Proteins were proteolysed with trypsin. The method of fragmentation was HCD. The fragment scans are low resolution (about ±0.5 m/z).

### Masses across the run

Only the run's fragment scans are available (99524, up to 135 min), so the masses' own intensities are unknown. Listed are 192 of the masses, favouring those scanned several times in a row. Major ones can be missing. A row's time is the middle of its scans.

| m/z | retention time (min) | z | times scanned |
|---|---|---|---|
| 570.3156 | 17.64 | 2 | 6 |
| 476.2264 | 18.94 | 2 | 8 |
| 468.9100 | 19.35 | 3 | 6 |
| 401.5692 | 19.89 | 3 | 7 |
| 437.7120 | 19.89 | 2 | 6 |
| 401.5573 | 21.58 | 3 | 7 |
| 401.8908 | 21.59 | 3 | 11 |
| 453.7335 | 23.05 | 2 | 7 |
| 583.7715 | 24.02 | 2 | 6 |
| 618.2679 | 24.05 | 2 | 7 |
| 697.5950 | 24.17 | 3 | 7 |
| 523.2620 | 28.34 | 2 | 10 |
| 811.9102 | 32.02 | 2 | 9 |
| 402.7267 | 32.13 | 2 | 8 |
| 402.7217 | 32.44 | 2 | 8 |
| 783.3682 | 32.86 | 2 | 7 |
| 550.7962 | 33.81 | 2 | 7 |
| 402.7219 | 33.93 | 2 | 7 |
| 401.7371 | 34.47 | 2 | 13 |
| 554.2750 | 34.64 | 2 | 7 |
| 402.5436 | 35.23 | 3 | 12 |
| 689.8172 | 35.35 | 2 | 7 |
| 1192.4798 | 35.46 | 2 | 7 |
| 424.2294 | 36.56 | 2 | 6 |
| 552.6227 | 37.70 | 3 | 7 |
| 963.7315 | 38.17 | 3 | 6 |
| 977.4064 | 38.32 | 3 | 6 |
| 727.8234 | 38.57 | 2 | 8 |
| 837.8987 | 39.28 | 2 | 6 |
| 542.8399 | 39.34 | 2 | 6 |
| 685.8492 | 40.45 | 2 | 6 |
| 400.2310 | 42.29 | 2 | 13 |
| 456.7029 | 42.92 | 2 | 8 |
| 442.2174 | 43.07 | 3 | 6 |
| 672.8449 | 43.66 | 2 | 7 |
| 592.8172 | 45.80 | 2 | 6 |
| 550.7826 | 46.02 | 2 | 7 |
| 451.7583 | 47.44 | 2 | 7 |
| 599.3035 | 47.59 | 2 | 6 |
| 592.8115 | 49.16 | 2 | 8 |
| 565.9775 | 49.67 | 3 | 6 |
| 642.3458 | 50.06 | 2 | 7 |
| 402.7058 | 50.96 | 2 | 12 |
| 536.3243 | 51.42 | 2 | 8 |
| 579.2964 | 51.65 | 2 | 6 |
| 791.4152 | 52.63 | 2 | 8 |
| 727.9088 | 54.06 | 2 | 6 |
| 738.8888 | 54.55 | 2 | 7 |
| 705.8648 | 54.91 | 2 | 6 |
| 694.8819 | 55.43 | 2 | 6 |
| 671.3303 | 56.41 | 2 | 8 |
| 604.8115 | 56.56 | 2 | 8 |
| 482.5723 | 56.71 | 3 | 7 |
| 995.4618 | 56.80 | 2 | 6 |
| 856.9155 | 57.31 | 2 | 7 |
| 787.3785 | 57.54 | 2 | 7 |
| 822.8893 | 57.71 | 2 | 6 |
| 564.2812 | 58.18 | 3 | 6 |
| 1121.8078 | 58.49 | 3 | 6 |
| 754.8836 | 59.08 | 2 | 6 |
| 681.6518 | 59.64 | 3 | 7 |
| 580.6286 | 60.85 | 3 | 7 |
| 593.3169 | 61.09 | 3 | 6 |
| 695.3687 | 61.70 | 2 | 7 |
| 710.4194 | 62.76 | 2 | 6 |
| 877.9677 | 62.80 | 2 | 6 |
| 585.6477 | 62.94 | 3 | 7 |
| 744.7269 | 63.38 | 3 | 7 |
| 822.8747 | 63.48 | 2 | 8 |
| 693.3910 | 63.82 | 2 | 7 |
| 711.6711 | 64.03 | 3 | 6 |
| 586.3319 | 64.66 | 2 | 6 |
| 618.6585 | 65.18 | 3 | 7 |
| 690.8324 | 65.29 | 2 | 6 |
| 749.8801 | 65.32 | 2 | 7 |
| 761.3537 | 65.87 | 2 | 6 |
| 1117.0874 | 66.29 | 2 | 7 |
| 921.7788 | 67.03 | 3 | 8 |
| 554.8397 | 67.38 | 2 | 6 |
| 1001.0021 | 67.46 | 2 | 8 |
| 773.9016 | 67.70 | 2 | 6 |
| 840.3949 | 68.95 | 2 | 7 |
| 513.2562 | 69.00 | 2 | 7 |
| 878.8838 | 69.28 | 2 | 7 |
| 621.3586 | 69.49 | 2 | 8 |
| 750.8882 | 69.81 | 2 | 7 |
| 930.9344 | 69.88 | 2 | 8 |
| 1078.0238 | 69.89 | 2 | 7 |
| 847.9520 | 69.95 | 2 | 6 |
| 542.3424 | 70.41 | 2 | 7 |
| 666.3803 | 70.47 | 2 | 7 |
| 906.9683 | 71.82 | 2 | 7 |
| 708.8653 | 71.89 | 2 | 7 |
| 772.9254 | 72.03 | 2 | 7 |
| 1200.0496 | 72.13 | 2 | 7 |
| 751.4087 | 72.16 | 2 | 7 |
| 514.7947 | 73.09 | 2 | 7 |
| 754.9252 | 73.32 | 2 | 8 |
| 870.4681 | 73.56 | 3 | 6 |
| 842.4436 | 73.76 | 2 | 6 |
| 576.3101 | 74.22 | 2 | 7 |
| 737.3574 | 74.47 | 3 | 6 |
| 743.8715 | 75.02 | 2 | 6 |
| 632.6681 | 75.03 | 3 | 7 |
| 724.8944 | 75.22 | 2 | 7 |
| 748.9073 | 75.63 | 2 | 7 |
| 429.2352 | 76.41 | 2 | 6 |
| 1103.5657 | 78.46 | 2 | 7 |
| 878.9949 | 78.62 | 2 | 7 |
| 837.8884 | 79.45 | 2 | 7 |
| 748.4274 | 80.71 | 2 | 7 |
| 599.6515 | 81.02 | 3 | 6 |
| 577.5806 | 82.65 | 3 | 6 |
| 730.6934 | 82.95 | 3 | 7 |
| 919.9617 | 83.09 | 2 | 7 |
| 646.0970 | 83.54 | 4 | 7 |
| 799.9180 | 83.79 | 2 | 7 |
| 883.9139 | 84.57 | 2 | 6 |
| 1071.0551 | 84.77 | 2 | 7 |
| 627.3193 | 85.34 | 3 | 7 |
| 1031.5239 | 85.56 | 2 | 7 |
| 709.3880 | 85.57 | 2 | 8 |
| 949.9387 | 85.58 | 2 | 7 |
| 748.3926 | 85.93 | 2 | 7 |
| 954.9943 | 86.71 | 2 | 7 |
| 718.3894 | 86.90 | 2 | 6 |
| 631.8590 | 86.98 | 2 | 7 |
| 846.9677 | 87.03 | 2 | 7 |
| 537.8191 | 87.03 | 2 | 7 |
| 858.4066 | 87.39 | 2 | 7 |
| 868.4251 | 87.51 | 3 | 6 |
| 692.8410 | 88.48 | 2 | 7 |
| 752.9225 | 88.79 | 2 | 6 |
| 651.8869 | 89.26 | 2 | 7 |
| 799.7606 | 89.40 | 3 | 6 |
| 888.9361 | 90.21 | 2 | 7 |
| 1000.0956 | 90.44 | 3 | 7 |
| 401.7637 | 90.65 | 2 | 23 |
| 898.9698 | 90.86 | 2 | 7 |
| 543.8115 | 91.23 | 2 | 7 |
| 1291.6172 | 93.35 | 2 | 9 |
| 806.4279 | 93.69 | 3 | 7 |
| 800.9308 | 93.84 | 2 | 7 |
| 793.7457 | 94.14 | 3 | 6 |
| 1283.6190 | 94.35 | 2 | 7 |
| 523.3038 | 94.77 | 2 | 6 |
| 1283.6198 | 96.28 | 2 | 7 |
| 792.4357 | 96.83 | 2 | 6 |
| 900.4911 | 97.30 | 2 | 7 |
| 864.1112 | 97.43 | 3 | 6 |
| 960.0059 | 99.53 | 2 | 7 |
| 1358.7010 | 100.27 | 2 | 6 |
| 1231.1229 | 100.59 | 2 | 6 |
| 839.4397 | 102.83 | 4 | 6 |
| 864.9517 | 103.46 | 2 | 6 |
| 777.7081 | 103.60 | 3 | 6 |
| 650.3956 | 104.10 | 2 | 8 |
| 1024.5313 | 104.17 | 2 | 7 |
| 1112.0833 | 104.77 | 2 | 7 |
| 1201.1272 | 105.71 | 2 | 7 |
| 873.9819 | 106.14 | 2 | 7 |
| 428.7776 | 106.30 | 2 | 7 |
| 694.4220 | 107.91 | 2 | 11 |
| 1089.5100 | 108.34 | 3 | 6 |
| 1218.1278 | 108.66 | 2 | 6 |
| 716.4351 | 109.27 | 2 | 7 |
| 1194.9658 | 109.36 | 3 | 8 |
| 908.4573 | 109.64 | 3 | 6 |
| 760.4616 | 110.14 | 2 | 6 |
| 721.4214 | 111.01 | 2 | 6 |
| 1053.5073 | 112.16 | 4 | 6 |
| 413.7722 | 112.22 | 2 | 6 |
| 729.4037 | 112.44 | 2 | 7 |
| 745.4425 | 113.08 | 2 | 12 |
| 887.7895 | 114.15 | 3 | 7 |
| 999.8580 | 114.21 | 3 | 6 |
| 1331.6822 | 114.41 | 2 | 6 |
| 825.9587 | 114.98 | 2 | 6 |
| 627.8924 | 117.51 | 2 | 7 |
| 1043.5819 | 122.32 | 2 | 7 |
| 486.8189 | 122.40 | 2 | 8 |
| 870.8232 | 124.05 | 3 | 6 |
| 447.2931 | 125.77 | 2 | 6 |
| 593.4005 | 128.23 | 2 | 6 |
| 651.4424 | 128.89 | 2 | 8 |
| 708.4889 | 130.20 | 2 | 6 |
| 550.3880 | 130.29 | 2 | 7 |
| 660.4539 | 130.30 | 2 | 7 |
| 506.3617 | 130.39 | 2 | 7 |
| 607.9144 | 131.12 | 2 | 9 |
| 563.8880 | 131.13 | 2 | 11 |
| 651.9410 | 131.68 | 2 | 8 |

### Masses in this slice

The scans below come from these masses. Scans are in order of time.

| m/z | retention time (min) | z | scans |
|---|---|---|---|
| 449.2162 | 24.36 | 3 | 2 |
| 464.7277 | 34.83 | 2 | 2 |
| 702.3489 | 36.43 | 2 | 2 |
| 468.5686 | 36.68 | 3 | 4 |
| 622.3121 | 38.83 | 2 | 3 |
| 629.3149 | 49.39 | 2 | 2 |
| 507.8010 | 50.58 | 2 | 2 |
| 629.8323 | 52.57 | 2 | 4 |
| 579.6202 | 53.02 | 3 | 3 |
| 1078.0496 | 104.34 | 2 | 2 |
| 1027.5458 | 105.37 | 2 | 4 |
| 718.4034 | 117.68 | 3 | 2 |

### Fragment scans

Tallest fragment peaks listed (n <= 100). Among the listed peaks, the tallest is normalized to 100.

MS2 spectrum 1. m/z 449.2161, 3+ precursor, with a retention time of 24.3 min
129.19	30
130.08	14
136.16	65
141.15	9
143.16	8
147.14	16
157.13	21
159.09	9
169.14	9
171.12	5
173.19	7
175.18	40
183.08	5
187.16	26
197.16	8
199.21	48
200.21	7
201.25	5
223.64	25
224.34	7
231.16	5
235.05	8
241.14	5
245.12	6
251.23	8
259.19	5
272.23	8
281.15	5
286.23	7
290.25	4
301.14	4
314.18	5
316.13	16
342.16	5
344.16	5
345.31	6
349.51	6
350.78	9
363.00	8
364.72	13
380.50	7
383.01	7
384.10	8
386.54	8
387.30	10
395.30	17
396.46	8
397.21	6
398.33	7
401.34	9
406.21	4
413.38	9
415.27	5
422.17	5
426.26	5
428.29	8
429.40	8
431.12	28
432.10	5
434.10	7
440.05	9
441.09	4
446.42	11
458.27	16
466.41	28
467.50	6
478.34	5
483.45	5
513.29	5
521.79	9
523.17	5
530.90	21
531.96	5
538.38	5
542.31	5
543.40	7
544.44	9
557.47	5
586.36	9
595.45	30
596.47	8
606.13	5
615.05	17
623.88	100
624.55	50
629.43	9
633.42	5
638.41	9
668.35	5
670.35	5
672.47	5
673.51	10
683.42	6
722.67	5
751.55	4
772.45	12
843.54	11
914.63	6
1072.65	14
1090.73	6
Peak annotations:
- y1, 175.18
- y2, 290.25
- y3, 446.42
- y3++, 223.64
- y6++, 395.30
- y7++, 431.12
- y8++, 466.41
- y9++, 530.90
- y10++, 595.45
- y11++, 623.88
- b2, 157.13
- b3, 286.23
- b4, 415.27
- y2-H2O, 272.23
- y3-H2O, 428.29
- y4-H2O, 543.40
- y6-NH3, 772.45
- y11-H2O++, 615.05
- b7-H2O, 638.41
- a2, 129.19
- b11++ or y10-H2O++, 586.36
Suggested sequence: VGEEAAVEDRDR
How sure: very strong
Also possible: -

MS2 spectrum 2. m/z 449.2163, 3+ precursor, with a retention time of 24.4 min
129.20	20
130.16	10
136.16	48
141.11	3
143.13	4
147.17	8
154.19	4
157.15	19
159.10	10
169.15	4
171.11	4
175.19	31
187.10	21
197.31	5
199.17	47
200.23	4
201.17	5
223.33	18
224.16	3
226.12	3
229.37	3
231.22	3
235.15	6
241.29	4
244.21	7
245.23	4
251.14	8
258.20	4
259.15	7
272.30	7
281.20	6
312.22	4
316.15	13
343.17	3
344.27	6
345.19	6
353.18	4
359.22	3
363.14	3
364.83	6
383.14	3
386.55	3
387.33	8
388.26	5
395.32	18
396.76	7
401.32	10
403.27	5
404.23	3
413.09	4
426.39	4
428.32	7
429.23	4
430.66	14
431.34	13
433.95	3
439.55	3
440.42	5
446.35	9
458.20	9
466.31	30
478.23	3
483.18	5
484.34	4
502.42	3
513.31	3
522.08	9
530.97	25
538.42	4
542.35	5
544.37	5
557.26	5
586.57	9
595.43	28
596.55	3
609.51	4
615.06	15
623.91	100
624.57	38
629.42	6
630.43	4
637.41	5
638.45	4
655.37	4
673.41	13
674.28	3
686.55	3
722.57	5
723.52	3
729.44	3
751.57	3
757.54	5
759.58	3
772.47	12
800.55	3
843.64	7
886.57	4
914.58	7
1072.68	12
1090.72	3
Same precursor as scan 1 and at about the same time. The peaks in common include scan 1's y1, y3, y6++, y7++, y8++, y9++, y10++ and y11++.
Peak annotations:
- y1, 175.19
- y3, 446.35
- y6++, 395.32
- y7++, 430.66
- y8++, 466.31
- y9++, 530.97
- y10++, 595.43
- y11++, 623.91
- b2, 157.15
- b6, 557.26
- y3-H2O, 428.32
- y5-NH3, 673.41
- y6-NH3, 772.47
- y11-H2O++, 615.06
- a2, 129.20
- a5 or y8-NH3++, 458.20
- b11++ or y10-H2O++, 586.57
- y5-NH3 isotope, 674.28
Suggested sequence: VGEEAAVEDRDR
How sure: very strong
Also possible: -

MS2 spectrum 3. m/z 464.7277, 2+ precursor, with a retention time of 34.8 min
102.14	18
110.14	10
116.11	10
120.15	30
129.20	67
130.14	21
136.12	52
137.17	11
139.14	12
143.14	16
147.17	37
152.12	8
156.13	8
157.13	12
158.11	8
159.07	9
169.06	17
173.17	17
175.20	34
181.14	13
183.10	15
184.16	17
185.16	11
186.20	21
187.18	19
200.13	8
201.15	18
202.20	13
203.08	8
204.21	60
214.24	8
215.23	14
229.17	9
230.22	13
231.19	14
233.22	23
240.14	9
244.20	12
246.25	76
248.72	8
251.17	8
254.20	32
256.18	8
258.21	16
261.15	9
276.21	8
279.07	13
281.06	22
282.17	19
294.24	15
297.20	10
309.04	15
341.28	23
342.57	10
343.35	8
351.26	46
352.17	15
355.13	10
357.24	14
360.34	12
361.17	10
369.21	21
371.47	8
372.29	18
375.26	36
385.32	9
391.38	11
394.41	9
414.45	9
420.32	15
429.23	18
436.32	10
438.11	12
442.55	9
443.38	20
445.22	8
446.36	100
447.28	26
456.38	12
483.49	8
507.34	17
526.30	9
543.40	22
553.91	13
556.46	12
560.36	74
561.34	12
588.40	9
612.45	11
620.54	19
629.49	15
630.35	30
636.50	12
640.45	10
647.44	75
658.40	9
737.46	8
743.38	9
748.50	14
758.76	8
Peak annotations:
- y1, 175.20
- y2, 246.25
- y3, 375.26
- y4, 446.36
- y5, 560.36
- y6, 647.44
- b2, 169.06
- b3, 282.17
- b4, 369.21
- y2-NH3, 229.17
- y3-H2O, 357.24
- b2-NH3, 152.12
- b4-H2O, 351.26
- b8-NH3, 737.46
- a3, 254.20
- b4-H2O isotope, 352.17
- y4 isotope, 447.28
- y5 isotope, 561.34
Suggested sequence: (-17.03)-QGLSNAEAR
How sure: very strong
Also possible: -

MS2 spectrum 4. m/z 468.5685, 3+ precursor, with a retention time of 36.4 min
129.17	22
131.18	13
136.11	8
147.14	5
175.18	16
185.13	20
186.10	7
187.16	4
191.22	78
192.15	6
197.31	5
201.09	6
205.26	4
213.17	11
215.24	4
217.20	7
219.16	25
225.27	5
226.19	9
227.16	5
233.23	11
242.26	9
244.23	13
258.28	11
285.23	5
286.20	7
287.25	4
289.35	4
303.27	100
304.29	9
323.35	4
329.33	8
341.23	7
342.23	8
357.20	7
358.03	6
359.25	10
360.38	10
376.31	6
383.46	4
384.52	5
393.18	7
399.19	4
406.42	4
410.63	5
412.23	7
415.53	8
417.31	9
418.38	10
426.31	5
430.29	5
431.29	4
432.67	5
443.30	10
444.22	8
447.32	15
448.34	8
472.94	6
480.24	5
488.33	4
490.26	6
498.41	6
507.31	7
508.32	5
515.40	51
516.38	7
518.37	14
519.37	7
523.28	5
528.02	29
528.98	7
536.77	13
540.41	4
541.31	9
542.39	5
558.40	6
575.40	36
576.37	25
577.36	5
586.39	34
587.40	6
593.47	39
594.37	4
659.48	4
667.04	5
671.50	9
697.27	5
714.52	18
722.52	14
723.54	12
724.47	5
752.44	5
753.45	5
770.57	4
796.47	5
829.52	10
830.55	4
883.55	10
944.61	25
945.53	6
Peak annotations:
- y1, 175.18
- y2, 303.27
- y3, 418.38
- y4, 515.40
- y4++, 258.28
- y5, 586.39
- y6, 714.52
- y7, 829.52
- y8, 944.61
- y8++, 472.94
- y9++, 536.77
- y10++, 593.47
- y11++, 667.04
- b2, 219.16
- b5, 575.40
- y2-NH3, 286.20
- y9-H2O++, 528.02
- b4-NH3, 443.30
- a2, 191.22
- y4 isotope, 516.38
- y5 isotope, 587.40
- y7 isotope, 830.55
- y8 isotope, 945.53
Suggested sequence: AFLQDDKAPDQR
How sure: very strong
Also possible: -

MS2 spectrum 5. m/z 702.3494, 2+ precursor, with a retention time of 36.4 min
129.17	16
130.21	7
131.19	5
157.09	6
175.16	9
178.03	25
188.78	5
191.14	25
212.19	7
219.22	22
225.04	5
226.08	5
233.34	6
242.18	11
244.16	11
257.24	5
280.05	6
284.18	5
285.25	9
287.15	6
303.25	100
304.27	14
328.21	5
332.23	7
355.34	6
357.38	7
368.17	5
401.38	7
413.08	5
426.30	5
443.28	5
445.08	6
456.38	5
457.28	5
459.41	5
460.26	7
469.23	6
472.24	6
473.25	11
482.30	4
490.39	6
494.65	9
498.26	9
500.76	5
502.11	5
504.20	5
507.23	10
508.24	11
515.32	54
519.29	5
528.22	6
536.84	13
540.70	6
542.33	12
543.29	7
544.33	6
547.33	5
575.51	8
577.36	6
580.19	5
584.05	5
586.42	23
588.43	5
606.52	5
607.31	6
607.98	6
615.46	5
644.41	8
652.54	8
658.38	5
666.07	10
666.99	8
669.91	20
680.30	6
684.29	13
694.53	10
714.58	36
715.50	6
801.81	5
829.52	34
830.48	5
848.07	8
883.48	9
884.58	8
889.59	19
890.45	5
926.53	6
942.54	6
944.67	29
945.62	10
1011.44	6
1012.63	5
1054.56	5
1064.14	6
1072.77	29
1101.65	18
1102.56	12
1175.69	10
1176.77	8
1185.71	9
The same neutral mass as scan 4, at another charge and at about the same time. Shared peaks include that scan's y1, y2, y4, y5, y6, y7, y8 and y9++.
Peak annotations:
- y1, 175.16
- y2, 303.25
- y4, 515.32
- y5, 586.42
- y6, 714.58
- y7, 829.52
- y8, 944.67
- y9++, 536.84
- y10, 1185.71
- b2, 219.22
- b3, 332.23
- b5, 575.51
- b8, 889.59
- b10, 1101.65
- y2-H2O, 285.25
- y4-NH3, 498.26
- y8-H2O, 926.53
- y9-H2O, 1054.56
- b4-NH3, 443.28
- a2, 191.14
- a5, 547.33
- y6 isotope, 715.50
- y7 isotope, 830.48
- b8 isotope, 890.45
- y8 isotope, 945.62
- b10 isotope, 1102.56
Suggested sequence: AFLQDDKAPDQR
How sure: very strong
Also possible: -

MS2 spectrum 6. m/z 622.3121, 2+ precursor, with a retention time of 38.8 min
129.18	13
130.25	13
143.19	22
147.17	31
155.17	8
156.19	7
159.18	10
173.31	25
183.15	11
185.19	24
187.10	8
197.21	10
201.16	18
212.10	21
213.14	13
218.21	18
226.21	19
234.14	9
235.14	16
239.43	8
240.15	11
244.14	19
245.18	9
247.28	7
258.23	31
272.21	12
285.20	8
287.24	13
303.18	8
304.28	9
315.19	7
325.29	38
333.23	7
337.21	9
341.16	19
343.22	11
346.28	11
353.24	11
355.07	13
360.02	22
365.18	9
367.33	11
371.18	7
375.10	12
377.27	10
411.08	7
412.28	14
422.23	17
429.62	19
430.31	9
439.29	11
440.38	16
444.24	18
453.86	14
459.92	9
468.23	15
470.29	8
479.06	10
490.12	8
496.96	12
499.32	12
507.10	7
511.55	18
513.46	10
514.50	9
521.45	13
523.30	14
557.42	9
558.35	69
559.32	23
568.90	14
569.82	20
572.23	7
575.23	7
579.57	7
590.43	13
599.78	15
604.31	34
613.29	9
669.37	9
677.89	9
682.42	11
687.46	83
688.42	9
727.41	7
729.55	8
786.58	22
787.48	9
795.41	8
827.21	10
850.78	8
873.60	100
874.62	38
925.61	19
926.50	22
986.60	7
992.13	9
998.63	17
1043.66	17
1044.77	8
Peak annotations:
- y1, 147.17
- y2, 218.21
- y3, 333.23
- y5, 558.35
- y6, 687.46
- y7, 786.58
- y8, 873.60
- y9, 986.60
- y10, 1043.66
- b2, 201.16
- b3, 258.23
- b4, 371.18
- b6, 557.42
- y1-H2O, 129.18
- y3-H2O, 315.19
- b2-H2O, 183.15
- b3-H2O, 240.15
- b4-H2O, 353.24
- b5-H2O, 440.38
- a5, 430.31
- y5 isotope, 559.32
- y6 isotope, 688.42
- y7 isotope, 787.48
- y8 isotope, 874.62
- y10 isotope, 1044.77
Suggested sequence: EAGLSVEPQDAK
How sure: very strong
Also possible: -

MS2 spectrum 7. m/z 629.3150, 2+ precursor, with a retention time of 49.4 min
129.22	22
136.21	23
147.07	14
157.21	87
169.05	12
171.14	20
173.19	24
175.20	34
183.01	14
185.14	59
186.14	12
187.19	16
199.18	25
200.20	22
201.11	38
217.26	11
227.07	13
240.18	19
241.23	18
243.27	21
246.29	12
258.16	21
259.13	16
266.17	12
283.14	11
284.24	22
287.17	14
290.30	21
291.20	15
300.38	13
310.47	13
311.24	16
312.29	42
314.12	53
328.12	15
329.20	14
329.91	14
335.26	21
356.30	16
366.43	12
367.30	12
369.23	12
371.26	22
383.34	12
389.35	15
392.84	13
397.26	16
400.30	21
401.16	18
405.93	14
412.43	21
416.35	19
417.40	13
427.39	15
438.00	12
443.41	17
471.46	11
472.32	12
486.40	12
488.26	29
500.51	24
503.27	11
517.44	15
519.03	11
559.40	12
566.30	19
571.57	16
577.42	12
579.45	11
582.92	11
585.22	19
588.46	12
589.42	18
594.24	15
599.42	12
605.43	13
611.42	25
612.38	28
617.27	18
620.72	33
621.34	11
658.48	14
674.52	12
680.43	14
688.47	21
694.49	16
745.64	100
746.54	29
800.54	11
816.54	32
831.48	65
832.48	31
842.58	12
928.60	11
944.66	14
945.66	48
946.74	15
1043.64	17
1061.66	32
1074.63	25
Peak annotations:
- y1, 175.20
- y2, 290.30
- y4, 566.30
- y5, 694.49
- y6, 831.48
- y7, 944.66
- b2, 201.11
- b3, 314.12
- b4, 427.39
- y1-H2O, 157.21
- a2, 173.19
- precursor-H2O++, 620.72
- y6 isotope, 832.48
Suggested sequence: AEILHQFEDR
How sure: very strong
Also possible: -

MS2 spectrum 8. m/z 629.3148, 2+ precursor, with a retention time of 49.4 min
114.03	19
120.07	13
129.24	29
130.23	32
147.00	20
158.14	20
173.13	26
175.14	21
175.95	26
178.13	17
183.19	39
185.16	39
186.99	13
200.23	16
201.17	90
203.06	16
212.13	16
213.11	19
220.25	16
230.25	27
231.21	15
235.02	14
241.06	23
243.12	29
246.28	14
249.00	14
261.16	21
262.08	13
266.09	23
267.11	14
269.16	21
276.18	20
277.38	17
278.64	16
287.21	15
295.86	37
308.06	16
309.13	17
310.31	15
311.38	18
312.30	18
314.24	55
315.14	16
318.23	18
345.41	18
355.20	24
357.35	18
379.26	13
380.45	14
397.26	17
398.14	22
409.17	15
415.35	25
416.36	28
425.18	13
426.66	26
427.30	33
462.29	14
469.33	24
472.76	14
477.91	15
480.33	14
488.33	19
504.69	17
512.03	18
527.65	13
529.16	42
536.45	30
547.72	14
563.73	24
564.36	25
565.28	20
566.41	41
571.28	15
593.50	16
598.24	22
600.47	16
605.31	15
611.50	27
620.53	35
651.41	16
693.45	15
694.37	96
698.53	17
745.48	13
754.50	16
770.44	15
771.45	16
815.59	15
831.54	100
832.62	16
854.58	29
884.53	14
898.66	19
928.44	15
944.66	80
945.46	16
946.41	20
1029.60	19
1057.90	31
The same precursor as scan 7 and at about the same time. Recurring here: that scan's b2, b3, b4, y1, y4, y5, y6 and y7.
Peak annotations:
- y1, 175.14
- y4, 566.41
- y5, 694.37
- y6, 831.54
- y7, 944.66
- y8, 1057.90
- b2, 201.17
- b3, 314.24
- b4, 427.30
- b5, 564.36
- b2-H2O, 183.19
- a2, 173.13
- precursor-H2O++, 620.53
- F immonium, 120.07
- y6 isotope, 832.62
Suggested sequence: AEILHQFEDR
How sure: very strong
Also possible: -

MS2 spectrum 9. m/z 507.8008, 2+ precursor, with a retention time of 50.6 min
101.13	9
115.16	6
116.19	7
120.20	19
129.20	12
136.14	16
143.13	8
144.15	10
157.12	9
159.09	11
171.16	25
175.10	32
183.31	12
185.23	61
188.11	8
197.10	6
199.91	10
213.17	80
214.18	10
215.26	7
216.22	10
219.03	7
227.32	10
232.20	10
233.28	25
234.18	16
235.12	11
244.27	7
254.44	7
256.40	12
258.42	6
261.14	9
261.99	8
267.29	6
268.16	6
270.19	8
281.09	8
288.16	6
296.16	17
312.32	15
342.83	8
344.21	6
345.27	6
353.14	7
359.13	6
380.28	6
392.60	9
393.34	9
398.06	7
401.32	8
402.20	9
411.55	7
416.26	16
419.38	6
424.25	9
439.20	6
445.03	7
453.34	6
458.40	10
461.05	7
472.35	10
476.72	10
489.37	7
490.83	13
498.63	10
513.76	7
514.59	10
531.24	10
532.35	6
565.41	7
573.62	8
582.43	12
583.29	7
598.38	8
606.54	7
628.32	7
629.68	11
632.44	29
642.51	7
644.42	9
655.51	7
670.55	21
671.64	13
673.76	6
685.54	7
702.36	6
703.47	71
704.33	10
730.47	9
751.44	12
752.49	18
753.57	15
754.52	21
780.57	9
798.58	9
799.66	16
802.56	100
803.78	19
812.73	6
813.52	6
Peak annotations:
- y1, 175.10
- y2, 232.20
- y4, 416.26
- y5, 531.24
- y6, 632.44
- y7, 703.47
- y8, 802.56
- y9++, 458.40
- b2, 213.17
- b3, 312.32
- y7-H2O, 685.54
- a2, 185.23
- y7 isotope, 704.33
Suggested sequence: VLVATDIAGR
How sure: very strong
Also possible: -

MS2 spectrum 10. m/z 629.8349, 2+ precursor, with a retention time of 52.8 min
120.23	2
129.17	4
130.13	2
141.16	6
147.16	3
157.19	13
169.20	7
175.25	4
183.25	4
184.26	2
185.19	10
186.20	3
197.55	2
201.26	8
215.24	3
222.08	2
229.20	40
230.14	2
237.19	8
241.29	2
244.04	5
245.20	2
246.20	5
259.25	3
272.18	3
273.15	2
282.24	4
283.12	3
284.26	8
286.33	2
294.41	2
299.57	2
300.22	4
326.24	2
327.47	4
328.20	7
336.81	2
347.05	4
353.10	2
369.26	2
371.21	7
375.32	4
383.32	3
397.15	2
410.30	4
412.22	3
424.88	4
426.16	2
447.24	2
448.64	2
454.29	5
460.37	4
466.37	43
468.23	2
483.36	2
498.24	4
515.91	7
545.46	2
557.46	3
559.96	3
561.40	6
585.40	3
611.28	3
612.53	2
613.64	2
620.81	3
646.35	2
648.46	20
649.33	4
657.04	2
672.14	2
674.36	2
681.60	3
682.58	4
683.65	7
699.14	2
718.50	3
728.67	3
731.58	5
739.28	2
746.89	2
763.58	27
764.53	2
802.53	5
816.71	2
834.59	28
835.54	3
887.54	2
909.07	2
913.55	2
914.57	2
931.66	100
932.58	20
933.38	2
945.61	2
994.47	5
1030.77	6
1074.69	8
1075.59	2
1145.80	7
Peak annotations:
- y1, 175.25
- y2, 246.20
- y4, 460.37
- y5, 561.40
- y6, 648.46
- y7, 763.58
- y8, 834.59
- y9, 931.66
- y9++, 466.37
- y10, 1030.77
- y11, 1145.80
- b2, 229.20
- b3, 328.20
- b6, 611.28
- y1-H2O, 157.19
- y9-NH3, 914.57
- a2, 201.26
- a3, 300.22
- y6 isotope, 649.33
- y7 isotope, 764.53
- y8 isotope, 835.54
- y9 isotope, 932.58
Suggested sequence: IDVPADSTITAR
How sure: very strong
Also possible: -

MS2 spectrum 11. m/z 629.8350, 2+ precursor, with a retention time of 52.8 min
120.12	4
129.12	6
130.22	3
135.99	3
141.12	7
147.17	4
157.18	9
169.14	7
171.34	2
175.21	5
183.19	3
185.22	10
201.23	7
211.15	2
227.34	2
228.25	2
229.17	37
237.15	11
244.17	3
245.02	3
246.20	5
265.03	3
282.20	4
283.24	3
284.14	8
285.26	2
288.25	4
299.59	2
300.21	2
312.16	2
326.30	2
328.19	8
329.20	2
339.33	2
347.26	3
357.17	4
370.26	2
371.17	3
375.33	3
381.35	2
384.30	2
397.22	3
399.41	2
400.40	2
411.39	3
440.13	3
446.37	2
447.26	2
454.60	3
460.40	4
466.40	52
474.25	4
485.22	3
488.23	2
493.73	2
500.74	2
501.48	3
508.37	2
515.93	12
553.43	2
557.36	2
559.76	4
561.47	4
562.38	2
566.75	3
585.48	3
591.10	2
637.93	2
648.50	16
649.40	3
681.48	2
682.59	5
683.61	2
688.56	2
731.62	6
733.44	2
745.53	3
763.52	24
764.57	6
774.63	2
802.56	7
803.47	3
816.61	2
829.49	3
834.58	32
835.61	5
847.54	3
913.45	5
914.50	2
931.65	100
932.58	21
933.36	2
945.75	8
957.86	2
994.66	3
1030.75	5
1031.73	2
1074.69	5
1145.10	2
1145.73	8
The same precursor as scan 10 and at about the same time. The peaks in common include that scan's y5, y6, y7, y8, y9, y9++, y10 and y11.
Peak annotations:
- y1, 175.21
- y2, 246.20
- y3, 347.26
- y4, 460.40
- y5, 561.47
- y6, 648.50
- y7, 763.52
- y8, 834.58
- y9, 931.65
- y9++, 466.40
- y10, 1030.75
- y10++, 515.93
- y11, 1145.73
- b2, 229.17
- y1-H2O, 157.18
- y7-H2O, 745.53
- b2-H2O, 211.15
- a2, 201.23
- a3, 300.21
- y5 isotope, 562.38
- y6 isotope, 649.40
- y7 isotope, 764.57
- y8 isotope, 835.61
- y9 isotope, 932.58
- y10 isotope, 1031.73
Suggested sequence: IDVPADSTITAR
How sure: very strong
Also possible: -

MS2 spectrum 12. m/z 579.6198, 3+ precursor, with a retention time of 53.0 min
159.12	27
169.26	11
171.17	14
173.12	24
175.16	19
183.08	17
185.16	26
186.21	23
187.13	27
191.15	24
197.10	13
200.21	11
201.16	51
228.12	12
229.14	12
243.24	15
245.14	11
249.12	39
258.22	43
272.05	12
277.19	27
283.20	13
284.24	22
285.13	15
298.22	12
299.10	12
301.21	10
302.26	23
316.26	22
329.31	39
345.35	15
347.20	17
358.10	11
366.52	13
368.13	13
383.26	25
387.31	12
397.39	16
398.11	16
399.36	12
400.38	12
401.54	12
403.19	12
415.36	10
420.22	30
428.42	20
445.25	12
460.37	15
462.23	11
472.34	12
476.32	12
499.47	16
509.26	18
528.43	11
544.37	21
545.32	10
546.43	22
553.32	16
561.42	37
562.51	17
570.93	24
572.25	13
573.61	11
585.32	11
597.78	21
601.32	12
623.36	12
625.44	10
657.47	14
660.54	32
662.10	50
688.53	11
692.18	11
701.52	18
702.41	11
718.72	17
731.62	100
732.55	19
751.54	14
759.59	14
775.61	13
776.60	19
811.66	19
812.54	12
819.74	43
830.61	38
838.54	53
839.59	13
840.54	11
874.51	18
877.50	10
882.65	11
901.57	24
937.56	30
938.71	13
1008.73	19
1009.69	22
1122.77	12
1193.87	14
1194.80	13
Peak annotations:
- y1, 175.16
- y5, 623.36
- y6, 751.54
- y7, 838.54
- y8, 937.56
- y9, 1008.73
- y10, 1122.77
- y12++, 662.10
- y13++, 718.72
- y15++, 819.74
- b2, 187.13
- b3, 302.26
- b4, 415.36
- b5, 544.37
- b3-H2O, 284.24
- a2, 159.12
- y7 isotope, 839.59
- y8 isotope, 938.71
Suggested sequence: VSDLEANAVSKDDFAR
How sure: very strong
Also possible: -

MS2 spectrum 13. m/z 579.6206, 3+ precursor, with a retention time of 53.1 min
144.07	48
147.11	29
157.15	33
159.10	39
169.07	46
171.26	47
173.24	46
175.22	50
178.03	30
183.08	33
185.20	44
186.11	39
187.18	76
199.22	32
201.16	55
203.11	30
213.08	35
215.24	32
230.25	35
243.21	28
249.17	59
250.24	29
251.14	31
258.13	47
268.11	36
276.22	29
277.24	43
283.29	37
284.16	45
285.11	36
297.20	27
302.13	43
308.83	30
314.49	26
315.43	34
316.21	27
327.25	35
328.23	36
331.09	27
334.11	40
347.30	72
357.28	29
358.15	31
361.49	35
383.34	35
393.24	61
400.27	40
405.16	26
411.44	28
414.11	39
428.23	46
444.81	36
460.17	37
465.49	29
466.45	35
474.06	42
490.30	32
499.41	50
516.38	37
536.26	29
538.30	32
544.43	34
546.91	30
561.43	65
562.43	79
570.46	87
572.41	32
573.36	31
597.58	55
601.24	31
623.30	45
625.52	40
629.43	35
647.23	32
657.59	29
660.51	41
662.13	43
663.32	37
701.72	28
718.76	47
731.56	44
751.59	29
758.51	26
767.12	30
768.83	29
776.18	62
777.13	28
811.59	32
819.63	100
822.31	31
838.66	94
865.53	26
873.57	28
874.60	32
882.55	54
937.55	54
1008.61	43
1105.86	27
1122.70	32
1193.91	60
Same precursor as scan 12 and at about the same time. The peaks in common include scan 12's y5, y6, y8, y9, y10, y12++, y13++ and y15++.
Peak annotations:
- y1, 175.22
- y3, 393.24
- y5, 623.30
- y6, 751.59
- y8, 937.55
- y9, 1008.61
- y10, 1122.70
- y11++, 597.58
- y12++, 662.13
- y13++, 718.76
- y14++, 776.18
- y15++, 819.63
- b2, 187.18
- b3, 302.13
- b5, 544.43
- y1-H2O, 157.15
- y14-H2O++, 767.12
- a2, 159.10
Suggested sequence: VSDLEANAVSKDDFAR
How sure: very strong
Also possible: -

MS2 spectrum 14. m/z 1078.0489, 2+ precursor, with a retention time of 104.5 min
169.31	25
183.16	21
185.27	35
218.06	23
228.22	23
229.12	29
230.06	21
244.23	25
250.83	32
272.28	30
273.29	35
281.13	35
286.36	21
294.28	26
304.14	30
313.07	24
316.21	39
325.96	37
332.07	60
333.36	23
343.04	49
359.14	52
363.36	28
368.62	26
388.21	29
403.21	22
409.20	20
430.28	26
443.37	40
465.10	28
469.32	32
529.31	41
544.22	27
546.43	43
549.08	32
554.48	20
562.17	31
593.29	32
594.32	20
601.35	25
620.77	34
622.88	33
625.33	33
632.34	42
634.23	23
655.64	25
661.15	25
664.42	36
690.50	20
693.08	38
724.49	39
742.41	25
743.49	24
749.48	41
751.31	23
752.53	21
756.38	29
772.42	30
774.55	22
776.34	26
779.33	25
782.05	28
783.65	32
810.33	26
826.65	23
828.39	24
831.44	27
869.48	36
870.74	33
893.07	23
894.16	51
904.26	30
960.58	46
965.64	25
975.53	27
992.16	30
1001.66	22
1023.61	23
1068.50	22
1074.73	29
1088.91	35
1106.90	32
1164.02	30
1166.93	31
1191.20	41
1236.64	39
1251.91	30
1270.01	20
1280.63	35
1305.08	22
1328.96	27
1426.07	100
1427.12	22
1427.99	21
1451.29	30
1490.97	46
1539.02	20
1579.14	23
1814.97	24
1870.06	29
Peak annotations:
- y2, 272.28
- y3, 359.14
- y4, 430.28
- y5, 593.29
- y12, 1426.07
- y13, 1539.02
- b4, 443.37
- a2, 185.27
- y12 isotope, 1427.12
Suggested sequence: VLETSSLDFSELQLYASPR
How sure: strong
Also possible: -

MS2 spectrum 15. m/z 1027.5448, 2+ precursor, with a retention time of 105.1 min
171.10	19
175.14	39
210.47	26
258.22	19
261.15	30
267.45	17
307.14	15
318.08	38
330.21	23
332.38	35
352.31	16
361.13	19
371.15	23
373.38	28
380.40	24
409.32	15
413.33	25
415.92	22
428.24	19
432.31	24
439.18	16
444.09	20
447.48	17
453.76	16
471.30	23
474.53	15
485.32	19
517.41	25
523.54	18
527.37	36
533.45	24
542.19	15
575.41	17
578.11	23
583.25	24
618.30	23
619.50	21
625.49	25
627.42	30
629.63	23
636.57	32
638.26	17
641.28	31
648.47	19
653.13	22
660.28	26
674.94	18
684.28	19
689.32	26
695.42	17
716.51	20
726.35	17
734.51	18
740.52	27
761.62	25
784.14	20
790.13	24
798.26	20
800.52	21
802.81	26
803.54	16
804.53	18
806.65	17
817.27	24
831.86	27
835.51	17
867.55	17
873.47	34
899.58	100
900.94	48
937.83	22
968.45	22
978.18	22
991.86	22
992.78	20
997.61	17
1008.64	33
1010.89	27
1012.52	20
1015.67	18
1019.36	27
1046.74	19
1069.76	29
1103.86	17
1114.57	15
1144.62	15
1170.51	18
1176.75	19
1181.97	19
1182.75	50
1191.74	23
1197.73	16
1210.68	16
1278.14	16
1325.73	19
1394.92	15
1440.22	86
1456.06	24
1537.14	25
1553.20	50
Peak annotations:
- y1, 175.14
- y4, 474.53
- y8, 899.58
- y10, 1069.76
- y11, 1197.73
- y12, 1325.73
- y13, 1440.22
- y14, 1553.20
- b3, 332.38
- b14, 1394.92
Suggested sequence: LMSAVLNQQGLPAAWLDAR
How sure: very strong
Also possible: -

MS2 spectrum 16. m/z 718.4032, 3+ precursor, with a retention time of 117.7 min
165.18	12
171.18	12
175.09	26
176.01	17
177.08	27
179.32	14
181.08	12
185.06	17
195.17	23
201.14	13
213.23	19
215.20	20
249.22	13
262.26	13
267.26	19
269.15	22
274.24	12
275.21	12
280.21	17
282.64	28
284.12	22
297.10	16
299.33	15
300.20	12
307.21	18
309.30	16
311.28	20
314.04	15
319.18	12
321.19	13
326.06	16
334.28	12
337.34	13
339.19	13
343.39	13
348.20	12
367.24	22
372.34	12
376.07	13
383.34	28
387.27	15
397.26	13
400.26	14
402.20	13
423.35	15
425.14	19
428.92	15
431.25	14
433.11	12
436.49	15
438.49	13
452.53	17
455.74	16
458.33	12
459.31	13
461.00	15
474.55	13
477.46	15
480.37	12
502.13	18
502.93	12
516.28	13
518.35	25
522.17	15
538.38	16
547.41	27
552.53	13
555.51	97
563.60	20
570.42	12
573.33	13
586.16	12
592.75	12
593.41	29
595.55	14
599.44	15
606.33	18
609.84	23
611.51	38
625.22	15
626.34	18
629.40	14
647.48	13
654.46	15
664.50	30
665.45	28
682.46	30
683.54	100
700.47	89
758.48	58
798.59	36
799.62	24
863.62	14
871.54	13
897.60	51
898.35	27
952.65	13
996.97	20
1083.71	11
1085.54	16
Peak annotations:
- y1, 175.09
- y2, 274.24
- y3, 387.27
- y4, 458.33
- y5, 555.51
- y6, 683.54
- y7, 798.59
- y8, 897.60
- y10, 1083.71
- b3, 284.12
- b4, 397.26
- b6, 611.51
- b7, 758.48
- b8, 871.54
- b5-H2O, 480.37
- b6-H2O, 593.41
- y7 isotope, 799.62
Suggested sequence: PADLTLFLAQSVVDQPALVR
How sure: very strong
Also possible: -

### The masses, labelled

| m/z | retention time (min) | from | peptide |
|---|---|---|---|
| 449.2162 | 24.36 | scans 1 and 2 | VGEEAAVEDRDR |
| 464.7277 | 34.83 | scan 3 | (-17.03)-QGLSNAEAR |
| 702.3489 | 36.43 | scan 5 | AFLQDDKAPDQR |
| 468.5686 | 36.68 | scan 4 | AFLQDDKAPDQR |
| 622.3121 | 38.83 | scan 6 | EAGLSVEPQDAK |
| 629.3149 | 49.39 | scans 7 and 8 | AEILHQFEDR |
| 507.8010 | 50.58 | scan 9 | VLVATDIAGR |
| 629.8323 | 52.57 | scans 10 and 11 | IDVPADSTITAR |
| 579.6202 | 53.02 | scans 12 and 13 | VSDLEANAVSKDDFAR |
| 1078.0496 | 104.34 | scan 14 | VLETSSLDFSELQLYASPR |
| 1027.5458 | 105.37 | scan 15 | LMSAVLNQQGLPAAWLDAR |
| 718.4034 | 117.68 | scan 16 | PADLTLFLAQSVVDQPALVR |